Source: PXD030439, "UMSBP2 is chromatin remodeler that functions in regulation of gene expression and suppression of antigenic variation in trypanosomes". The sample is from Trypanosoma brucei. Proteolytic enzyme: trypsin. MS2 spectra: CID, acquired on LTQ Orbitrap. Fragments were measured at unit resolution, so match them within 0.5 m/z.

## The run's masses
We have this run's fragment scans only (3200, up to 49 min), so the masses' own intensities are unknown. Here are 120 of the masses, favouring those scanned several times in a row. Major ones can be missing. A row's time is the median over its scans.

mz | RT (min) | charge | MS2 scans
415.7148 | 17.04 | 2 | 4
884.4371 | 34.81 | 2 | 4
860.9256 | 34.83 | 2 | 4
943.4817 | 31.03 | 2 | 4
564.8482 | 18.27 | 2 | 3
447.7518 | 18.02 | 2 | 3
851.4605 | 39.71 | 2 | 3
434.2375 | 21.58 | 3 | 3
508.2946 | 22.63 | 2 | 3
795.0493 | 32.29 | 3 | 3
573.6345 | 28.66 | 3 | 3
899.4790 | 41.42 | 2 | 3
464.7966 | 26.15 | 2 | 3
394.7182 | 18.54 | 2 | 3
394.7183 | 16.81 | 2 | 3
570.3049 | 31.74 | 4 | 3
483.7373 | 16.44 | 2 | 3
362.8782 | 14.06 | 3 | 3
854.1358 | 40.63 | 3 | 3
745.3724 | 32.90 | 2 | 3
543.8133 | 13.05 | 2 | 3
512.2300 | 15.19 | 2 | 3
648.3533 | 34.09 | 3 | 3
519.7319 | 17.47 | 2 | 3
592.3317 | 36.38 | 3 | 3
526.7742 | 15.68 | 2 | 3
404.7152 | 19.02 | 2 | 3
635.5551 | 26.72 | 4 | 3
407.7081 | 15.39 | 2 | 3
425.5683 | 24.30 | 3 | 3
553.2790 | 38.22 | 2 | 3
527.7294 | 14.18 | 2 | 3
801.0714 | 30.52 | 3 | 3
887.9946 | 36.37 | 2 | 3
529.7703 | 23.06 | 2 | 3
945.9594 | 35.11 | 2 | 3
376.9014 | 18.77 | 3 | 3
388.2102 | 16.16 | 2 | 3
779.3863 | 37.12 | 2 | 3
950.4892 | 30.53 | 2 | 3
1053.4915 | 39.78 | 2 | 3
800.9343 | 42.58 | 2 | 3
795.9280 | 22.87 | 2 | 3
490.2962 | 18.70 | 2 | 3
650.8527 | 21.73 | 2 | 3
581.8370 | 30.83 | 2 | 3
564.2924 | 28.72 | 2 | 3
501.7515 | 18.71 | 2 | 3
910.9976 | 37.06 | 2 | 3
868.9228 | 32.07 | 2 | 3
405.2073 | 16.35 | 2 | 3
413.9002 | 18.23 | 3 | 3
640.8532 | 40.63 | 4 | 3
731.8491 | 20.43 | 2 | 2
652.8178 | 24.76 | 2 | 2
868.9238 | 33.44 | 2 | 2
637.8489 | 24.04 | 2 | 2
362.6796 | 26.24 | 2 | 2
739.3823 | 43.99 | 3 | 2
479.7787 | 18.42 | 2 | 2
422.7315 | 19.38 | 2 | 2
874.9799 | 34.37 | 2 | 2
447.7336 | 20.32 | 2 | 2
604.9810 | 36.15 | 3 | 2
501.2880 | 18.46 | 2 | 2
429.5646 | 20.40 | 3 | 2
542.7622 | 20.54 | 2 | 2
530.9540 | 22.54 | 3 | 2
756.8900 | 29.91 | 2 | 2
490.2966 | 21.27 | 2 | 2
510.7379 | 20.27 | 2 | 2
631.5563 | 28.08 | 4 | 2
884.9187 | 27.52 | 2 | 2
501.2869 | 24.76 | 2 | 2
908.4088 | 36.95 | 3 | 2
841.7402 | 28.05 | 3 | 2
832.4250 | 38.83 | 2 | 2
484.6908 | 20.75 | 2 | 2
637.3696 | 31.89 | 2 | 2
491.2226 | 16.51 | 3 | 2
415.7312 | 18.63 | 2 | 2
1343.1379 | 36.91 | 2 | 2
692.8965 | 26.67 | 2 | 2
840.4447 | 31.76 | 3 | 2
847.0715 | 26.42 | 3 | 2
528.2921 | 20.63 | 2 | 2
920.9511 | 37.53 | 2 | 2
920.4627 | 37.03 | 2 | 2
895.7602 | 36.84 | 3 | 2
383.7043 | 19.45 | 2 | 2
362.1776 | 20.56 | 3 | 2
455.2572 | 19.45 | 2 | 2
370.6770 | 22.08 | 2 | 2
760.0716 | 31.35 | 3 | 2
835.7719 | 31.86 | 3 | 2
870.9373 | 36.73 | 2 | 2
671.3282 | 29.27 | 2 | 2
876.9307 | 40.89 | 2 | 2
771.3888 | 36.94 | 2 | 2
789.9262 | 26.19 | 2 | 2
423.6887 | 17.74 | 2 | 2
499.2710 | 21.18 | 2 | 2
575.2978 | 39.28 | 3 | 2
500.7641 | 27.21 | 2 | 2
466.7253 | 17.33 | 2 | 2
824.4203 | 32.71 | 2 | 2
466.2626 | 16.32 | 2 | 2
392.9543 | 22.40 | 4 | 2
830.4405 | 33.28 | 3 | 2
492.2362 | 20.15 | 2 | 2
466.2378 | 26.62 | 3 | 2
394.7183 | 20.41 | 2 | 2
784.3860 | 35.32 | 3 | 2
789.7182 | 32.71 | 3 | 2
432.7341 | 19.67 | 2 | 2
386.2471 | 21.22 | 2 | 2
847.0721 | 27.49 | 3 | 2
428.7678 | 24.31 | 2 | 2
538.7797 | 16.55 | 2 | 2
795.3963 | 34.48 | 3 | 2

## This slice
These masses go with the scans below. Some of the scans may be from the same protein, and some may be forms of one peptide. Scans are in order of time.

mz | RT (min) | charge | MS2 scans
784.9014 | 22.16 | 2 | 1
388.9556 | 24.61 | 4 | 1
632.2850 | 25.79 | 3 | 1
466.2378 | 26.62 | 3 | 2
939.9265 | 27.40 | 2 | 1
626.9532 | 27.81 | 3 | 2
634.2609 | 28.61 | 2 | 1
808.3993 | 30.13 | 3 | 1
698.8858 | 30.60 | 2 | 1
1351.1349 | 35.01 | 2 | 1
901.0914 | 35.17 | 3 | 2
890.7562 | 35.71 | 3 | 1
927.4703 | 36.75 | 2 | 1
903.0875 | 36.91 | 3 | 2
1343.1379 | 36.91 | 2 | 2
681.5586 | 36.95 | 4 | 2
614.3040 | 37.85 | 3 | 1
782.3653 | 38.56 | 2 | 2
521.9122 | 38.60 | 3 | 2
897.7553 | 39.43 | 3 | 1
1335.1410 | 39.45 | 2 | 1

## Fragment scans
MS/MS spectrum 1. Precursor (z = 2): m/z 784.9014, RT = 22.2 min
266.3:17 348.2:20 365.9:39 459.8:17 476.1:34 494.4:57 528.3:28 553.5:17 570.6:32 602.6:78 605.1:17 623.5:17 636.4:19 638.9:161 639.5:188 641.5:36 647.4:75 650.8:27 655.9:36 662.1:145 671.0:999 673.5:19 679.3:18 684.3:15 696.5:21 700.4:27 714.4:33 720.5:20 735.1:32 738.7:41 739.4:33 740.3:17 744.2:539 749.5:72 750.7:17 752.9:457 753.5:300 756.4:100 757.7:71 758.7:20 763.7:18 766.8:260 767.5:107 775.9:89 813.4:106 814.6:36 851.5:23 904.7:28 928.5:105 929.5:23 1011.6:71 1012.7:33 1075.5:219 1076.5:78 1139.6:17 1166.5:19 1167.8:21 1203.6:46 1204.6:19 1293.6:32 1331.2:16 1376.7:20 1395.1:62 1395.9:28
Sequence: IDHKFDLM[Oxidation]YSKR, probability 99%
Annotated peaks: 348.2 -> b3-H2O, 476.1 -> b4-H2O, 494.4 -> b4, 602.6 -> y9^2, 641.5 -> b5, 662.1 -> y10-H2O^2, 671.0 -> y10^2, 700.4 -> y5, 739.4 -> b6-NH3, 740.3 -> b6-NH3 M+1, 756.4 -> b6, 775.9 -> prec-H2O^2, 813.4 -> y6, 814.6 -> y6 M+1, 851.5 -> b7-H2O, 928.5 -> y7, 929.5 -> y7 M+1, 1075.5 -> y8, 1076.5 -> y8 M+1, 1203.6 -> y9, 1204.6 -> y9 M+1, 1376.7 -> b11-H2O

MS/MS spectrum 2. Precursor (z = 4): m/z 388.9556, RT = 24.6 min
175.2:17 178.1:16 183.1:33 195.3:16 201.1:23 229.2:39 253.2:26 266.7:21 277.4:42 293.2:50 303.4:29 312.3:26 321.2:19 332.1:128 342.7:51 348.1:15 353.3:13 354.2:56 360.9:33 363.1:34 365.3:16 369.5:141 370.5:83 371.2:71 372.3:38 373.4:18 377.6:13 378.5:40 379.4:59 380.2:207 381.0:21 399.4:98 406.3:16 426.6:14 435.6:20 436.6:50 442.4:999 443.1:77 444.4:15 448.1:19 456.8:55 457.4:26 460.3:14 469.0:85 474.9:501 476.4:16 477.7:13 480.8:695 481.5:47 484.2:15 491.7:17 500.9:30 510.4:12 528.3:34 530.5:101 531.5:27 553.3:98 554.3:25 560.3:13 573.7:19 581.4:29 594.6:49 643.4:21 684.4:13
Sequence: IDHKFDLMYSKR, probability 99%
Annotated peaks: 201.1 -> a2, 229.2 -> b2, 399.4 -> y6^2, 442.4 -> y10^3, 456.8 -> y7^2, 480.8 -> y11^3, 500.9 -> b8^2, 530.5 -> y8^2, 553.3 -> y4, 554.3 -> y4 M+1

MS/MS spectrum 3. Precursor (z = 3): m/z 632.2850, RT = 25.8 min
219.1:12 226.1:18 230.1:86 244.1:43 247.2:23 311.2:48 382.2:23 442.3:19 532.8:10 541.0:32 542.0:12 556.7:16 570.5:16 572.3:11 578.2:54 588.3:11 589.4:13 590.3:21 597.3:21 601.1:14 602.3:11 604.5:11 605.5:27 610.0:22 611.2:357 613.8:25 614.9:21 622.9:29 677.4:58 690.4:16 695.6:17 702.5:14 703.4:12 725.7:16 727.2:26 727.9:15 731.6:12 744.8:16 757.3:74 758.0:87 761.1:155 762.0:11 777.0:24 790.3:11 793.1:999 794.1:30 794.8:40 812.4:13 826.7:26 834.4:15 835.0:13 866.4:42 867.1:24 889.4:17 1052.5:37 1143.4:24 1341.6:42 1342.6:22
Sequence: YM[Oxidation]AC[Carbamidomethyl]C[Carbamidomethyl]LM[Oxidation]YRGDVVPK, probability 99%
Annotated peaks: 244.1 -> y2, 311.2 -> b2, 382.2 -> b3, 541.0 -> y9^2, 578.2 -> y14^3, 677.4 -> y11^2, 727.2 -> b11^2, 757.3 -> y12^2, 777.0 -> b12^2, 793.1 -> y13^2

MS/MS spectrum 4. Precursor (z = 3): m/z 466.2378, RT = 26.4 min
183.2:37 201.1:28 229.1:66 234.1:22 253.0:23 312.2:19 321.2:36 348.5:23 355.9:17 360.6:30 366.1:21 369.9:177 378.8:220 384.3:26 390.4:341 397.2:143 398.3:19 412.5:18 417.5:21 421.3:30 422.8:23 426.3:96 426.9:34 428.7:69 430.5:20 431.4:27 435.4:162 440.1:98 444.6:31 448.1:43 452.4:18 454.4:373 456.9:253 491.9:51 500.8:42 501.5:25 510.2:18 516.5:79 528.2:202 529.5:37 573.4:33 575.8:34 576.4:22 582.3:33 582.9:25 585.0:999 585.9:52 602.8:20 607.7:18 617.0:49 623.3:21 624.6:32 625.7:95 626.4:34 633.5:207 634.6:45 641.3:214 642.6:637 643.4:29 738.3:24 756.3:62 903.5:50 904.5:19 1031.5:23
Against scan 2, the neutral mass is about 156.10 Da lighter. The peaks in common include scan 2's b2 and b8^2. Shifted by that mass, divided by the ion's charge: scan 2's y4 to 397.2 (y3 here), y10^3 to 390.4 (y9^3 here).
Sequence: IDHKFDLMYSK, probability 99%
Annotated peaks: 201.1 -> a2, 229.1 -> b2, 234.1 -> y2, 366.1 -> b3, 369.9 -> b6-H2O^2 or y6-H2O^2, 378.8 -> y6^2 or b6^2, 390.4 -> y9^3, 397.2 -> y3, 398.3 -> y3 M+1, 426.3 -> b7-H2O^2, 435.4 -> b7^2, 500.8 -> b8^2, 516.5 -> y8^2, 528.2 -> y4, 582.3 -> b9^2, 585.0 -> y9^2, 625.7 -> b10^2, 633.5 -> y10-H2O^2, 641.3 -> y5 or b5, 642.6 -> y10^2, 903.5 -> y7, 904.5 -> y7 M+1, 1031.5 -> y8

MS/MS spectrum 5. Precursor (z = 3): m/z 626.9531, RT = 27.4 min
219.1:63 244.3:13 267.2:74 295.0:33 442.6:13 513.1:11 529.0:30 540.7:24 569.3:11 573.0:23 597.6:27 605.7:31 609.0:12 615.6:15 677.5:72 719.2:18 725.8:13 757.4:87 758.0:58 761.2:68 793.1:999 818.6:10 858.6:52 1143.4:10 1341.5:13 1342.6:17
Compared with scan 3, this peptide measures about 16.00 Da lighter. Shared peaks include that scan's y2, y9^2, y11^2, y12^2 and y13^2. Shifted by that mass, divided by the ion's charge: that scan's b2 to 295.0, y14^3 to 573.0.
Sequence: YMAC[Carbamidomethyl]C[Carbamidomethyl]LM[Oxidation]YRGDVVPK, probability 99%
Annotated peaks: 244.3 -> y2, 267.2 -> a2, 295.0 -> b2, 529.0 -> y13^3, 540.7 -> y9^2, 573.0 -> y14^3, 597.6 -> y10^2, 677.5 -> y11^2, 757.4 -> y12^2, 793.1 -> y13^2

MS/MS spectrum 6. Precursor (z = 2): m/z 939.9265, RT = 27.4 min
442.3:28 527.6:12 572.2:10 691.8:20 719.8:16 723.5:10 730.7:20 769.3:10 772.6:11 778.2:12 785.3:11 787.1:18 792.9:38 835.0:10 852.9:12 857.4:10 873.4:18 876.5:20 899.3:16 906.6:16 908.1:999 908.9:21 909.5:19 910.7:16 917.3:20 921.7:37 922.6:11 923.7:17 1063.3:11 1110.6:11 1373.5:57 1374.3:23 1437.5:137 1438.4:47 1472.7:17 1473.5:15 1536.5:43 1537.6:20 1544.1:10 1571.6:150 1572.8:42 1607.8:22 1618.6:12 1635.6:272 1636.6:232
Sequence: YMAC[Carbamidomethyl]C[Carbamidomethyl]LM[Oxidation]YRGDVVPK, probability 80% or YM[Oxidation]AC[Carbamidomethyl]C[Carbamidomethyl]LMYRGDVVPK, probability 10%
Annotated peaks under the best match: 442.3 -> y4, 792.9 -> y13^2, 1437.5 -> b11, 1438.4 -> b11 M+1, 1536.5 -> b12, 1537.6 -> b12 M+1, 1607.8 -> a13, 1635.6 -> b13, 1636.6 -> b13 M+1

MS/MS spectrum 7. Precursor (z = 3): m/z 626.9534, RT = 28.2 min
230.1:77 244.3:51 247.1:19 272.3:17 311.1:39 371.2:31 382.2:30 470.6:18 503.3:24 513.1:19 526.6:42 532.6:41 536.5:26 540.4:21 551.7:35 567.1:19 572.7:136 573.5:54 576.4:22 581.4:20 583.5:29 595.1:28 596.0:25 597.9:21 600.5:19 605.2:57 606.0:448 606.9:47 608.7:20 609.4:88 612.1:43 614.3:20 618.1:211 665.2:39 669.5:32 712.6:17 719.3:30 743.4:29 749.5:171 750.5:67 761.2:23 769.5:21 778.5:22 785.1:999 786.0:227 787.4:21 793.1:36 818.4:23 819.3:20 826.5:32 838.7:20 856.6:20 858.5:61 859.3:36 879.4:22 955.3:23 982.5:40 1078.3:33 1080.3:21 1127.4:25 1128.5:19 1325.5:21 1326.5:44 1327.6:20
Against scan 3, this peptide measures about 15.99 Da lighter. Recurring here: scan 3's b2, b3 and y2. Moved by the same mass, divided by the ion's charge: scan 3's b11^2 to 719.3, y11^2 to 669.5, y12^2 to 749.5, y13^2 to 785.1, y14^3 to 572.7.
Sequence: YM[Oxidation]AC[Carbamidomethyl]C[Carbamidomethyl]LMYRGDVVPK, probability 99%
Annotated peaks: 244.3 -> y2, 311.1 -> b2, 382.2 -> b3, 540.4 -> y5-NH3, 572.7 -> y14^3, 614.3 -> y6, 669.5 -> y11^2, 719.3 -> b11^2, 749.5 -> y12^2, 785.1 -> y13^2, 818.4 -> b13^2

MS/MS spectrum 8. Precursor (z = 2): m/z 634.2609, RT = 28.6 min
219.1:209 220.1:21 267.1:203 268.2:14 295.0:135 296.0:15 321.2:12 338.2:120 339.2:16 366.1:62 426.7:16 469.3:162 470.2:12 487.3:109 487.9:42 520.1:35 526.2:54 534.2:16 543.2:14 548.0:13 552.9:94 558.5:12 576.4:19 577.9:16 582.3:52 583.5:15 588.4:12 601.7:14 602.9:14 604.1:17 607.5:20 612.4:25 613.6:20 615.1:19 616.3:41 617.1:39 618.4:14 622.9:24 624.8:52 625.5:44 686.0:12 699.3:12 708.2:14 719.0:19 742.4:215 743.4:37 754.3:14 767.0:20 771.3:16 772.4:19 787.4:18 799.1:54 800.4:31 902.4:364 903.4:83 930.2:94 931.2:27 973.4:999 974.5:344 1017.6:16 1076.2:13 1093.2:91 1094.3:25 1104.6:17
Sequence: YMAC[Carbamidomethyl]C[Carbamidomethyl]LMYR, probability 99%
Annotated peaks: 267.1 -> a2, 295.0 -> b2, 338.2 -> y2 or a3, 366.1 -> b3, 469.3 -> y3, 470.2 -> y3 M+1, 487.3 -> y7^2, 526.2 -> b4, 552.9 -> y8^2, 582.3 -> y4, 625.5 -> prec-H2O^2, 742.4 -> y5, 743.4 -> y5 M+1, 799.1 -> b6, 902.4 -> y6, 903.4 -> y6 M+1, 930.2 -> b7, 931.2 -> b7 M+1, 973.4 -> y7, 974.5 -> y7 M+1, 1093.2 -> b8, 1094.3 -> b8 M+1

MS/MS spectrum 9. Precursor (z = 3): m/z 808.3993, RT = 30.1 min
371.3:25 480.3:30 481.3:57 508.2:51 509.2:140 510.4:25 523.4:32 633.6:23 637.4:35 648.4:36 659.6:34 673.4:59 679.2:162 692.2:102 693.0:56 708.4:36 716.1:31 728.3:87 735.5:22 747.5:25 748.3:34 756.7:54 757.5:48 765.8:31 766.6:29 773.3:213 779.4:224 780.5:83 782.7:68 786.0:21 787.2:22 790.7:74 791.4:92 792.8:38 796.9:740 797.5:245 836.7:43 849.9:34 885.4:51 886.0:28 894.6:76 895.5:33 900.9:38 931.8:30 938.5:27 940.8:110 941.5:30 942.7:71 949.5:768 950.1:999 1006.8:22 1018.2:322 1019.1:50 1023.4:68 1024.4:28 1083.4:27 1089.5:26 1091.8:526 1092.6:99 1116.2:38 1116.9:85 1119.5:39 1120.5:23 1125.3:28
Sequence: no confident match

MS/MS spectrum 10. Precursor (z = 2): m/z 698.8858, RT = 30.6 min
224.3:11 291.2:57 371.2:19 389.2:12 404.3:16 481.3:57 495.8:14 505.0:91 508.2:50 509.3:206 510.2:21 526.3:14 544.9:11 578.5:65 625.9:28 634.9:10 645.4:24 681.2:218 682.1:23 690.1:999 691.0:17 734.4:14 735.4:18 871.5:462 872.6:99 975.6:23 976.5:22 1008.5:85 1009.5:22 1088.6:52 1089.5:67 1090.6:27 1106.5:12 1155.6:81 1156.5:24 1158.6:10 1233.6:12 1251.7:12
Sequence: QLFHPEQLISGK, probability 99%
Annotated peaks: 291.2 -> y3, 371.2 -> b3-H2O, 389.2 -> b3, 404.3 -> y4, 505.0 -> y9^2, 508.2 -> b4-H2O, 509.3 -> b4-NH3, 510.2 -> b4-NH3 M+1, 526.3 -> b4, 578.5 -> y10^2, 645.4 -> y6, 690.1 -> prec-H2O^2, 734.4 -> b6-H2O, 871.5 -> y8, 872.6 -> y8 M+1, 975.6 -> b8-H2O, 1008.5 -> y9, 1009.5 -> y9 M+1, 1088.6 -> b9-H2O, 1089.5 -> b9-NH3, 1090.6 -> b9-NH3 M+1, 1155.6 -> y10, 1156.5 -> y10 M+1, 1233.6 -> b11-NH3

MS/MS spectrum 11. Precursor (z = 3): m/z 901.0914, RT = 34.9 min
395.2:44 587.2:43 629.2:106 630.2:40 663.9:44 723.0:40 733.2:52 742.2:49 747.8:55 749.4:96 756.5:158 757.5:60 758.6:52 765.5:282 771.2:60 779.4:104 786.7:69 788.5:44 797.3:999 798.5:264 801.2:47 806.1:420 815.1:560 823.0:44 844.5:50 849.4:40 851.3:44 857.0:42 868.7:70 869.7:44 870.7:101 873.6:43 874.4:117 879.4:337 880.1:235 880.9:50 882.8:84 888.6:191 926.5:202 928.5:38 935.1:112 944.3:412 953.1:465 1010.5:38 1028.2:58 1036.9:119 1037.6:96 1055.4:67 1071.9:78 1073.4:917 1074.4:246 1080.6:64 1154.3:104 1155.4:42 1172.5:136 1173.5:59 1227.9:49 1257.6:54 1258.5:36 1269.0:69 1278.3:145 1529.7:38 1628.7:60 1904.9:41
Sequence: AYHEQLSVSEISNAVFEPASM[Oxidation]M[Oxidation]TK, probability 99%
Annotated peaks: 395.2 -> y3, 629.2 -> y5 or b5, 663.9 -> b12-H2O^2, 723.0 -> y13^2, 742.2 -> b6, 756.5 -> b14-H2O^2, 765.5 -> b14^2, 779.4 -> y14^2 or y7-H2O, 797.3 -> y7, 798.5 -> y7 M+1, 806.1 -> b15-H2O^2, 815.1 -> b15^2, 823.0 -> y22^3, 879.4 -> b16-H2O^2, 888.6 -> b16^2, 926.5 -> y8, 944.3 -> b17-H2O^2 or b17-NH3^2, 953.1 -> b17^2, 1036.9 -> y19^2 or b19^2, 1055.4 -> y9-H2O, 1073.4 -> y9, 1074.4 -> y9 M+1, 1080.6 -> b20^2, 1154.3 -> b21^2, 1172.5 -> y10, 1173.5 -> y10 M+1, 1257.6 -> b11, 1258.5 -> b11 M+1, 1269.0 -> b23-H2O^2, 1278.3 -> b23^2, 1529.7 -> b14, 1628.7 -> b15, 1904.9 -> b17

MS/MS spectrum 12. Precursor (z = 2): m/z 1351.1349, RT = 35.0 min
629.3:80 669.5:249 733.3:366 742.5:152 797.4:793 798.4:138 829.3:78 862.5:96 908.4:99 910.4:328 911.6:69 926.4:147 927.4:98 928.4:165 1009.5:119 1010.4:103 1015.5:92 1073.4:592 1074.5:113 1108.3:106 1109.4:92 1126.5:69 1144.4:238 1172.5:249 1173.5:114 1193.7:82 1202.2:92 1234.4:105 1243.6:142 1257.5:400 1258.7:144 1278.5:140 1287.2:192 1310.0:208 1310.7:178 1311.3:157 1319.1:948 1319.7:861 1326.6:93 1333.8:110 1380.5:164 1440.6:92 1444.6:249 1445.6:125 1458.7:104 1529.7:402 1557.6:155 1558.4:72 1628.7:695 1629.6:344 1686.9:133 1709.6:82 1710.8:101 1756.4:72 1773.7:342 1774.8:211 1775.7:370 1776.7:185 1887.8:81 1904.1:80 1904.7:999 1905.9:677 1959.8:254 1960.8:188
Same neutral mass as scan 11, in a different charge state and at about the same time. Shared peaks include scan 11's b11, b14, b15, b17, y7, y8, y9 and y10.
Sequence: AYHEQLSVSEISNAVFEPASM[Oxidation]M[Oxidation]TK, probability 99%
Annotated peaks: 629.3 -> b5 or y5, 797.4 -> y7, 798.4 -> y7 M+1, 829.3 -> b7, 908.4 -> y8-H2O, 910.4 -> b8-H2O, 911.6 -> b8-H2O M+1, 926.4 -> y8, 927.4 -> y8 M+1, 928.4 -> b8, 1015.5 -> b9, 1073.4 -> y9, 1074.5 -> y9 M+1, 1126.5 -> b10-H2O, 1144.4 -> b10, 1172.5 -> y10, 1173.5 -> y10 M+1, 1257.5 -> b11, 1258.7 -> b11 M+1, 1326.6 -> b12-H2O, 1440.6 -> b13-H2O, 1444.6 -> y13, 1445.6 -> y13 M+1, 1458.7 -> b13, 1529.7 -> b14, 1557.6 -> y14, 1558.4 -> y14 M+1, 1628.7 -> b15, 1629.6 -> b15 M+1, 1773.7 -> y16, 1774.8 -> y16 M+1, 1775.7 -> b16, 1776.7 -> b16 M+1, 1887.8 -> b17-NH3, 1904.7 -> b17, 1905.9 -> b17 M+1, 1959.8 -> y18, 1960.8 -> y18 M+1

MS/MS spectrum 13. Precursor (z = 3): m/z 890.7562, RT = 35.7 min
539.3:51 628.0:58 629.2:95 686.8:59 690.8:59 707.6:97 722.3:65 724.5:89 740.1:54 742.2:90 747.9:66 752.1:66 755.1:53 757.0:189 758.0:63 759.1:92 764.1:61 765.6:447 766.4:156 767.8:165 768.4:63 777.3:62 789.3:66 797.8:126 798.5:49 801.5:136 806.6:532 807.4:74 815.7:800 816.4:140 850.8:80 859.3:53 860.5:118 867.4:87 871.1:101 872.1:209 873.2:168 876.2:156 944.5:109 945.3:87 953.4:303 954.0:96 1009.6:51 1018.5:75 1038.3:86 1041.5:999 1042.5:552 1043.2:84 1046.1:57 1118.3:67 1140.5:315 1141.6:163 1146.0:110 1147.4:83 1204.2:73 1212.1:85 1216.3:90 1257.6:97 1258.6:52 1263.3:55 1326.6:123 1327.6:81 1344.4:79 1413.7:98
Relative to scan 11, the neutral mass is about 31.01 Da lighter. Recurring here: that scan's b11, b14^2 and b17^2. Moved by the same mass, divided by the ion's charge: that scan's y13^2 to 707.6.
Sequence: AYHEQLSVSEISN[Deamidated]AVFEPASMMTK, probability 85% or something else, probability 15%
Annotated peaks: 629.2 -> b5, 707.6 -> y13^2, 757.0 -> b14-H2O^2, 764.1 -> y14^2, 765.6 -> b14^2, 806.6 -> b15-H2O^2, 815.7 -> b15^2, 867.4 -> y23^3, 872.1 -> y16^2, 944.5 -> b17-H2O^2, 953.4 -> b17^2, 1041.5 -> y9, 1042.5 -> y9 M+1, 1140.5 -> y10, 1141.6 -> y10 M+1, 1212.1 -> b22^2, 1257.6 -> b11, 1258.6 -> b11 M+1, 1326.6 -> y12, 1327.6 -> y12 M+1, 1413.7 -> y13

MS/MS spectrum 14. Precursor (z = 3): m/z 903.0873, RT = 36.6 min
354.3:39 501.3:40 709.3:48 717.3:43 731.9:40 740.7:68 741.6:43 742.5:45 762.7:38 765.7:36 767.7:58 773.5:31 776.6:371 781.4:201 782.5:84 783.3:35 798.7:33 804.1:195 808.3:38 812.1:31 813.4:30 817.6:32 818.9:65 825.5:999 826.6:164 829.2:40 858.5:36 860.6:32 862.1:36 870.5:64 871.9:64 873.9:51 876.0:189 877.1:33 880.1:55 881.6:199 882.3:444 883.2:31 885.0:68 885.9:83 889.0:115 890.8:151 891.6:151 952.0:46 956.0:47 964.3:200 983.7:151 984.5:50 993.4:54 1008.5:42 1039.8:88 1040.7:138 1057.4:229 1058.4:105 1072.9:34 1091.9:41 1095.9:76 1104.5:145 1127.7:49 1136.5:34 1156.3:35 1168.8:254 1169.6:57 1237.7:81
Sequence: AYHEQLSVSEISNAVFEPASM[Oxidation]MTK with a sodium ion in place of a proton (+21.982 Da) (unlocalised), probability 20% or AYHEQLSVSEISNAVFEPASMM[Oxidation]TK plus a sodium ion in place of a proton (+21.982 Da), site not determined, probability 20% or something else, probability 60%
Annotated peaks under the best match: 501.3 -> b4, 742.5 -> b6, 776.6 -> b14^2, 781.4 -> y7, 782.5 -> y7 M+1, 825.5 -> y22^3 or b15^2, 881.6 -> y16-H2O^2, 890.8 -> y16^2 or b16-H2O^2, 964.3 -> b17^2, 983.7 -> y18^2, 1039.8 -> y19^2 or b19-NH3^2, 1057.4 -> y9, 1058.4 -> y9 M+1, 1104.5 -> y20^2, 1168.8 -> y21^2

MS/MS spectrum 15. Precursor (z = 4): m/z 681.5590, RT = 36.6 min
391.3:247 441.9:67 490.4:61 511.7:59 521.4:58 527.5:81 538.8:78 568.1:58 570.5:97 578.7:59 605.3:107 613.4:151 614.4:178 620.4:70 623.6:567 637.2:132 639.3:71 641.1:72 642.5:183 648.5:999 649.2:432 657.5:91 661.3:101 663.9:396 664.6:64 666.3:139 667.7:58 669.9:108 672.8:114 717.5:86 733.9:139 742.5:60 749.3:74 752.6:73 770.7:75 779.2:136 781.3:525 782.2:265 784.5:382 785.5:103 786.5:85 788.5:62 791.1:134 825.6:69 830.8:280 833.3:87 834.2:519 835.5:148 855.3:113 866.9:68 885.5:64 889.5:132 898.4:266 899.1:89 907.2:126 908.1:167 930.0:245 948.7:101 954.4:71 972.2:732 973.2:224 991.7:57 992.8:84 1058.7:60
Sequence: no reliable match

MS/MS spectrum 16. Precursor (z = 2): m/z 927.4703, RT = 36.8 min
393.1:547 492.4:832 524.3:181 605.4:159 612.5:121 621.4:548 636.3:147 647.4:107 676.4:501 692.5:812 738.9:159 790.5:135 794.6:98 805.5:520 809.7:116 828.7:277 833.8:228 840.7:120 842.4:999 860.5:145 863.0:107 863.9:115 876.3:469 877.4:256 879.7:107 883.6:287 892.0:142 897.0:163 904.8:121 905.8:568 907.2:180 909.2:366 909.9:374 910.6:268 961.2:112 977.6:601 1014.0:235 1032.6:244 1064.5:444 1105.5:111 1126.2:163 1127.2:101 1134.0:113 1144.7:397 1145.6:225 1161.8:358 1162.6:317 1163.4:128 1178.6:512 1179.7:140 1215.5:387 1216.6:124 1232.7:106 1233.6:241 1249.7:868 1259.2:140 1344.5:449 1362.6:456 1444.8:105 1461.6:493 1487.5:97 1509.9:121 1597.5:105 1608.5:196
Sequence: AVC[Propionamide]M[Oxidation]IANSTAIAEVFAR, probability 85% or something else, probability 15%
Annotated peaks: 393.1 -> y3, 492.4 -> y4, 605.4 -> b5, 621.4 -> y5, 676.4 -> b6, 692.5 -> y6, 790.5 -> b7, 805.5 -> y7, 842.4 -> y15^2, 860.5 -> b8-NH3, 876.3 -> y8, 892.0 -> y16^2, 977.6 -> y9, 1032.6 -> b10-NH3, 1064.5 -> y10, 1178.6 -> y11, 1179.7 -> y11 M+1, 1232.7 -> y12-NH3, 1233.6 -> b12, 1249.7 -> y12, 1362.6 -> y13 or b13, 1444.8 -> b14-NH3, 1461.6 -> b14, 1509.9 -> y14

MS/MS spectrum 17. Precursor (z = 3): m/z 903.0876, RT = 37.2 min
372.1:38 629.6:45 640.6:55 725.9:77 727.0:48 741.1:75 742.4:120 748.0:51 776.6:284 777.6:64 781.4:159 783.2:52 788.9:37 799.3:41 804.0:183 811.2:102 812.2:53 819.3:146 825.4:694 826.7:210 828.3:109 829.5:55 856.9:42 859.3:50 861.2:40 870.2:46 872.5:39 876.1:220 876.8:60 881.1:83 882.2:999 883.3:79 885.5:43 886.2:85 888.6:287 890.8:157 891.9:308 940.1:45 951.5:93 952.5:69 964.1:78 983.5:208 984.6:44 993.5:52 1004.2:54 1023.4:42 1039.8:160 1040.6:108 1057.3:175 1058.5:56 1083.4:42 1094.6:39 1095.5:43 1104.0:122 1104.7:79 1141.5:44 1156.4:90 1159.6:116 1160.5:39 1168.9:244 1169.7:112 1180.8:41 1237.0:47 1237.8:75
Sequence: AYHEQLSVSEISNAVFEPASM[Oxidation]MTK plus a sodium ion in place of a proton (+21.982 Da), site not determined, probability 45% or AYHEQLSVSEISNAVFEPASMM[Oxidation]TK, carrying a sodium ion in place of a proton (+21.982 Da) at an undetermined site, probability 40%
Annotated peaks under the best match: 372.1 -> b3, 741.1 -> b13^2, 742.4 -> b6, 776.6 -> b14^2, 781.4 -> y7, 811.2 -> b7-H2O, 812.2 -> b7-H2O M+1, 825.4 -> y22^3 or b15^2, 940.1 -> y17^2, 964.1 -> b17^2, 983.5 -> y18^2, 1039.8 -> y19^2, 1057.3 -> y9, 1058.5 -> y9 M+1, 1104.0 -> y20^2, 1156.4 -> y10, 1159.6 -> y21-H2O^2, 1168.9 -> y21^2, 1237.0 -> y22^2

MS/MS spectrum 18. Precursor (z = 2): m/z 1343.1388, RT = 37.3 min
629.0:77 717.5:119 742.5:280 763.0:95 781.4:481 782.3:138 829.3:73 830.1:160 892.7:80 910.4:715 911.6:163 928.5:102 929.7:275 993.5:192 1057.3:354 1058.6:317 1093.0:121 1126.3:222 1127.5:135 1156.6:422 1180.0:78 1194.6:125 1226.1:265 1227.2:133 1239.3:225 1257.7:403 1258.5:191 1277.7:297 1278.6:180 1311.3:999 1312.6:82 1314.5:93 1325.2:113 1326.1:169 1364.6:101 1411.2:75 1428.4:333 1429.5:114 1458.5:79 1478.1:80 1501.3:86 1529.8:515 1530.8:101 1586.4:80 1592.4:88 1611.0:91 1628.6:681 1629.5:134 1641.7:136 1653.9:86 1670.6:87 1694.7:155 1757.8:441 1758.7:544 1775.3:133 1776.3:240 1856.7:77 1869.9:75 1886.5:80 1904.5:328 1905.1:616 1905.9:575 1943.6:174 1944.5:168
Against scan 11, this peptide measures about 15.99 Da lighter. Shared peaks include that scan's b6, b11, b14, b15 and b17. Moved by the same mass: scan 11's y7 to 781.4, y8 to 910.4, y9 to 1057.3, y10 to 1156.6.
Sequence: AYHEQLSVSEISNAVFEPASM[Oxidation]MTK, probability 50% or AYHEQLSVSEISNAVFEPASMM[Oxidation]TK, probability 50%
Annotated peaks under the best match: 629.0 -> b5, 742.5 -> b6, 781.4 -> y7, 782.3 -> y7 M+1, 829.3 -> b7, 910.4 -> y8, 928.5 -> b8, 1057.3 -> y9, 1093.0 -> y20^2, 1156.6 -> y10, 1226.1 -> y22^2, 1257.7 -> b11, 1428.4 -> y13, 1429.5 -> y13 M+1, 1458.5 -> b13, 1529.8 -> b14, 1530.8 -> b14 M+1, 1628.6 -> b15, 1629.5 -> b15 M+1, 1670.6 -> y15, 1757.8 -> y16, 1856.7 -> y17, 1905.1 -> b17

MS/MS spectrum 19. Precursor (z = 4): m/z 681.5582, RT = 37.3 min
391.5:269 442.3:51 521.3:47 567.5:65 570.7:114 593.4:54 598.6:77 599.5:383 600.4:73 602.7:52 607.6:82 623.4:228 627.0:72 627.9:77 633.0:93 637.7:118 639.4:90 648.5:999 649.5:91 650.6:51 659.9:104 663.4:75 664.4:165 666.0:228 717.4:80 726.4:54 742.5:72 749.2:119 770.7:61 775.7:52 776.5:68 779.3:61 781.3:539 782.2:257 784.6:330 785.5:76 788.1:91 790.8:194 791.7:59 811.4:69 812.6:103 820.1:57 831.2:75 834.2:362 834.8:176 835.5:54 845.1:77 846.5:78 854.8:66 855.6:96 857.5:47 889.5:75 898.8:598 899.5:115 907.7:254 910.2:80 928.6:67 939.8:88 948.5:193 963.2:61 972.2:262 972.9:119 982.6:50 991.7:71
Sequence: AYHEQLSVSEISNAVFEPASM[Oxidation]MTK with a calcium ion in place of two protons (+37.947 Da); the site is not settled, probability 20% or AYHEQLSVSEISNAVFEPASMM[Oxidation]TK + a calcium ion in place of two protons (+37.947 Da) (site open), probability 20% or something else, probability 60%
Annotated peaks under the best match: 648.5 -> b11^2, 742.5 -> b6, 749.2 -> b13^2, 781.3 -> y7, 782.2 -> y7 M+1, 784.6 -> b14^2, 811.4 -> b7-H2O, 834.2 -> b15^2, 854.8 -> y15^2, 898.8 -> y16^2, 907.7 -> b16^2, 928.6 -> b8, 972.2 -> b17^2

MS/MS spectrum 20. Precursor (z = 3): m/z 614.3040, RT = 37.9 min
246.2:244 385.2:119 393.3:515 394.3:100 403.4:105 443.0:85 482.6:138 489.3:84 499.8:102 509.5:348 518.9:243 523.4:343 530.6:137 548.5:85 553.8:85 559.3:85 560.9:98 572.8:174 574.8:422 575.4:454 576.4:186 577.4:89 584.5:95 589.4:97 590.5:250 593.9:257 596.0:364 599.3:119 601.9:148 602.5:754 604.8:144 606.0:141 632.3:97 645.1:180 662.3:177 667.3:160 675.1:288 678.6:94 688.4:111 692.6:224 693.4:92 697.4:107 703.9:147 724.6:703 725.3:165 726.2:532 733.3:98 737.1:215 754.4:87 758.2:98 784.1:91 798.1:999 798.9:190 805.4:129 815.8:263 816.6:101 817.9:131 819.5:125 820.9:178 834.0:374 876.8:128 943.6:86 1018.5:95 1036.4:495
Sequence: AVC[Carbamidomethyl]M[Oxidation]IAN[Deamidated]STAIAEVFAR, probability 85% or something else, probability 15%
Annotated peaks: 246.2 -> y2, 393.3 -> y3, 394.3 -> y3 M+1, 403.4 -> y7^2, 489.3 -> y9^2, 518.9 -> b10^2, 575.4 -> b11^2, 590.5 -> y11^2, 601.9 -> b12-H2O^2, 662.3 -> b6, 724.6 -> b14^2, 805.4 -> y7, 834.0 -> b16^2, 1036.4 -> b10

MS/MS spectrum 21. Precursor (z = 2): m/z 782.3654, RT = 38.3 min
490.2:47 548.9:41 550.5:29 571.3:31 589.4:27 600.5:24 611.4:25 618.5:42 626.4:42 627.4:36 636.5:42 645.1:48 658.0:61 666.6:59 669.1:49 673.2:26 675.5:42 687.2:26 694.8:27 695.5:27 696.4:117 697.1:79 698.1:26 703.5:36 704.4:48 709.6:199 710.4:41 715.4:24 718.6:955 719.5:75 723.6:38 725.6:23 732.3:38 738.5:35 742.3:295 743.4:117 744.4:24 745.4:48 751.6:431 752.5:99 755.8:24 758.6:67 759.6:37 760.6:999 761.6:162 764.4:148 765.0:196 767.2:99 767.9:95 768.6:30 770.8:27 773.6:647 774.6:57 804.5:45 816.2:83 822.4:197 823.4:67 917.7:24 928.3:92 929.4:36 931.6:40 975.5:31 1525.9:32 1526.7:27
Sequence: TIQFVDWSPTGFK with a calcium ion in place of two protons (+37.947 Da) (unlocalised), probability 90%
Annotated peaks: 490.2 -> b4, 571.3 -> b5-H2O, 589.4 -> b5, 611.4 -> y10^2, 742.3 -> b6, 743.4 -> b6 M+1, 773.6 -> prec-H2O^2, 804.5 -> y7-H2O, 822.4 -> y7, 823.4 -> y7 M+1, 928.3 -> b7, 929.4 -> b7 M+1

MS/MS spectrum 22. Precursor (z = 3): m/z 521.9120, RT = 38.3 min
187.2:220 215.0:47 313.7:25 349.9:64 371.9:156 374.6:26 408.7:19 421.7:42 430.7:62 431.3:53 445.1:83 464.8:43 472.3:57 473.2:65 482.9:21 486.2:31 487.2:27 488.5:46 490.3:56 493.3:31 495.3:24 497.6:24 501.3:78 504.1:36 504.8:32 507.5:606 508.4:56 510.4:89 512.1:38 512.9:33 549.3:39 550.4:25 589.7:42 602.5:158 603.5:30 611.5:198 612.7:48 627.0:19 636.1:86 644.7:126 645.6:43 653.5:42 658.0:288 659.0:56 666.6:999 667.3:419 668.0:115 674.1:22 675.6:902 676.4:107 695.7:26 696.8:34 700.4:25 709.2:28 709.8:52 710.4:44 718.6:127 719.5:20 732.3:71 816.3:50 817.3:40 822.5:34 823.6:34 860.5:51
Same neutral mass as scan 21, at another charge and at about the same time. The peaks in common include scan 21's b4, y7 and y10^2.
Sequence: TIQFVDWSPTGFK, carrying a calcium ion in place of two protons (+37.947 Da) at an undetermined site, probability 90%
Annotated peaks: 187.2 -> a2, 215.0 -> b2, 371.9 -> b6^2, 472.3 -> b4-H2O, 490.3 -> b4, 549.3 -> y5, 602.5 -> y10-H2O^2, 611.5 -> y10^2, 636.1 -> b11^2 or y6, 666.6 -> y11-H2O^2, 675.6 -> y11^2, 822.5 -> y7

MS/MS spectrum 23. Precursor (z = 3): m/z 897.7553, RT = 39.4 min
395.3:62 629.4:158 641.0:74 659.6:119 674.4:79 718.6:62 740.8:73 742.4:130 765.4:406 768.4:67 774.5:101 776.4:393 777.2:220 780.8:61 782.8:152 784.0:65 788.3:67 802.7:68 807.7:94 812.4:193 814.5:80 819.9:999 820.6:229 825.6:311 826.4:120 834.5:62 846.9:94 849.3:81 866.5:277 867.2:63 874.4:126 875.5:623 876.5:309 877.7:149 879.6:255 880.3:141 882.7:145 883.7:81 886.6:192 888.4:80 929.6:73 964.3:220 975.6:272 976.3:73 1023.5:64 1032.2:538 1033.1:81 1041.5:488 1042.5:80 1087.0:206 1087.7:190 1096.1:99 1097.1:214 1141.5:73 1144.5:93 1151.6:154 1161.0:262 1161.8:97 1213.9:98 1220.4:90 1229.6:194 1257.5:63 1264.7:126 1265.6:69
Sequence: unknown

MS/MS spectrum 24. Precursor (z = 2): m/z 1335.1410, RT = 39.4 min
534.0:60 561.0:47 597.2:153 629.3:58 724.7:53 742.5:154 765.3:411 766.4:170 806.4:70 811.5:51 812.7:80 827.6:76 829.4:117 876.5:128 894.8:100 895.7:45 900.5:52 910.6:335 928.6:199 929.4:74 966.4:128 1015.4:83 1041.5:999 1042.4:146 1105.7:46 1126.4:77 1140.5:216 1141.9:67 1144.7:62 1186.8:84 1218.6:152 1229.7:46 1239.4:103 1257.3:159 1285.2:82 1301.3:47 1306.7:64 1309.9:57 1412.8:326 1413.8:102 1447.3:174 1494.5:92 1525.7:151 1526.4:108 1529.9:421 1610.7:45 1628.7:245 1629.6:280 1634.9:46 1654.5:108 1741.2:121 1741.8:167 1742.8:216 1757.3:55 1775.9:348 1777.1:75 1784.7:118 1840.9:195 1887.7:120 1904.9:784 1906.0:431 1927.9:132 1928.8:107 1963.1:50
Compared with scan 13, the neutral mass is about 0.98 Da lighter. The peaks in common include that scan's b5, b11, y9 and y10.
Sequence: AYHEQLSVSEISNAVFEPASMMTK, probability 99%
Annotated peaks: 597.2 -> y5, 629.3 -> b5, 742.5 -> b6, 765.3 -> y7, 766.4 -> y7 M+1, 811.5 -> b7-H2O, 829.4 -> b7, 876.5 -> y8-H2O, 900.5 -> a8, 910.6 -> b8-H2O, 928.6 -> b8, 1015.4 -> b9, 1041.5 -> y9, 1042.4 -> y9 M+1, 1126.4 -> b10-H2O, 1140.5 -> y10, 1144.7 -> b10, 1229.7 -> a11, 1239.4 -> b11-H2O, 1257.3 -> b11, 1412.8 -> y13, 1413.8 -> y13 M+1, 1525.7 -> y14, 1529.9 -> b14, 1610.7 -> b15-H2O, 1628.7 -> b15, 1629.6 -> b15 M+1, 1741.8 -> y16, 1742.8 -> y16 M+1, 1775.9 -> b16, 1777.1 -> b16 M+1, 1840.9 -> y17, 1904.9 -> b17, 1906.0 -> b17 M+1, 1927.9 -> y18, 1928.8 -> y18 M+1

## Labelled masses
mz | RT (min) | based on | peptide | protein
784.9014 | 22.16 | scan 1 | IDHKFDLM[Oxidation]YSKR | Tubulin alpha chain (Q4GYY5)
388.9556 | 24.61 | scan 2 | IDHKFDLMYSKR | Tubulin alpha chain (Q4GYY5)
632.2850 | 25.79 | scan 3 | YM[Oxidation]AC[Carbamidomethyl]C[Carbamidomethyl]LM[Oxidation]YRGDVVPK | Tubulin alpha chain (Q4GYY5)
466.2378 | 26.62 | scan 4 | IDHKFDLMYSK | Tubulin alpha chain (Q4GYY5)
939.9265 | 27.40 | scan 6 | YMAC[Carbamidomethyl]C[Carbamidomethyl]LM[Oxidation]YRGDVVPK (site uncertain) | Tubulin alpha chain (Q4GYY5)
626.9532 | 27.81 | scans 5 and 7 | YMAC[Carbamidomethyl]C[Carbamidomethyl]LM[Oxidation]YRGDVVPK | Tubulin alpha chain (Q4GYY5)
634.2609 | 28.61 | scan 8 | YMAC[Carbamidomethyl]C[Carbamidomethyl]LMYR | Tubulin alpha chain (Q4GYY5)
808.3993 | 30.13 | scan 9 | unknown | -
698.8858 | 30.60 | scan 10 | QLFHPEQLISGK | Tubulin alpha chain (Q4GYY5)
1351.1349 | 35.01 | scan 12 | AYHEQLSVSEISNAVFEPASM[Oxidation]M[Oxidation]TK | Tubulin alpha chain (Q4GYY5)
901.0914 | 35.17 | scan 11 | AYHEQLSVSEISNAVFEPASM[Oxidation]M[Oxidation]TK | Tubulin alpha chain (Q4GYY5)
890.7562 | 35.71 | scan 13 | AYHEQLSVSEISN[Deamidated]AVFEPASMMTK | Tubulin alpha chain (Q4GYY5)
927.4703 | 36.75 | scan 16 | AVC[Propionamide]M[Oxidation]IANSTAIAEVFAR | Tubulin alpha chain (Q4GYY5)
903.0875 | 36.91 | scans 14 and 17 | AYHEQLSVSEISNAVFEPASM[Oxidation]MTK with a sodium ion in place of a proton (+21.982 Da); the site is not settled (site uncertain) | Tubulin alpha chain (Q4GYY5)
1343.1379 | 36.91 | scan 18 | AYHEQLSVSEISNAVFEPASM[Oxidation]MTK (site uncertain) | Tubulin alpha chain (Q4GYY5)
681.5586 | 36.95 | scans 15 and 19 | AYHEQLSVSEISNAVFEPASM[Oxidation]MTK + a calcium ion in place of two protons (+37.947 Da) (site open) (only a guess) | Tubulin alpha chain (Q4GYY5), if the peptide is right
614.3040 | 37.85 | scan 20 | AVC[Carbamidomethyl]M[Oxidation]IAN[Deamidated]STAIAEVFAR | Tubulin alpha chain (Q4GYY5)
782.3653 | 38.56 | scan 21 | TIQFVDWSPTGFK + a calcium ion in place of two protons (+37.947 Da) (site open) | Tubulin alpha chain (Q4GYY5)
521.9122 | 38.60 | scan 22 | TIQFVDWSPTGFK, carrying a calcium ion in place of two protons (+37.947 Da) at an undetermined site | Tubulin alpha chain (Q4GYY5)
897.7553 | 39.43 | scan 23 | unknown | -
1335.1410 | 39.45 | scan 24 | AYHEQLSVSEISNAVFEPASMMTK | Tubulin alpha chain (Q4GYY5)

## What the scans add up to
- Scans 1, 2, 3, 4, 5, 6, 7, 8, 10, 11, 12, 13, 16, 17, 18, 20, 21, 22 and 24: 8 peptides of Tubulin alpha chain (TB927.1.2340, Q4GYY5). These scans cover residues 85-96, 281-304, 312-326, 340-352 and 374-402 of its 451 residues. Scans 14 and 19 may belong here too.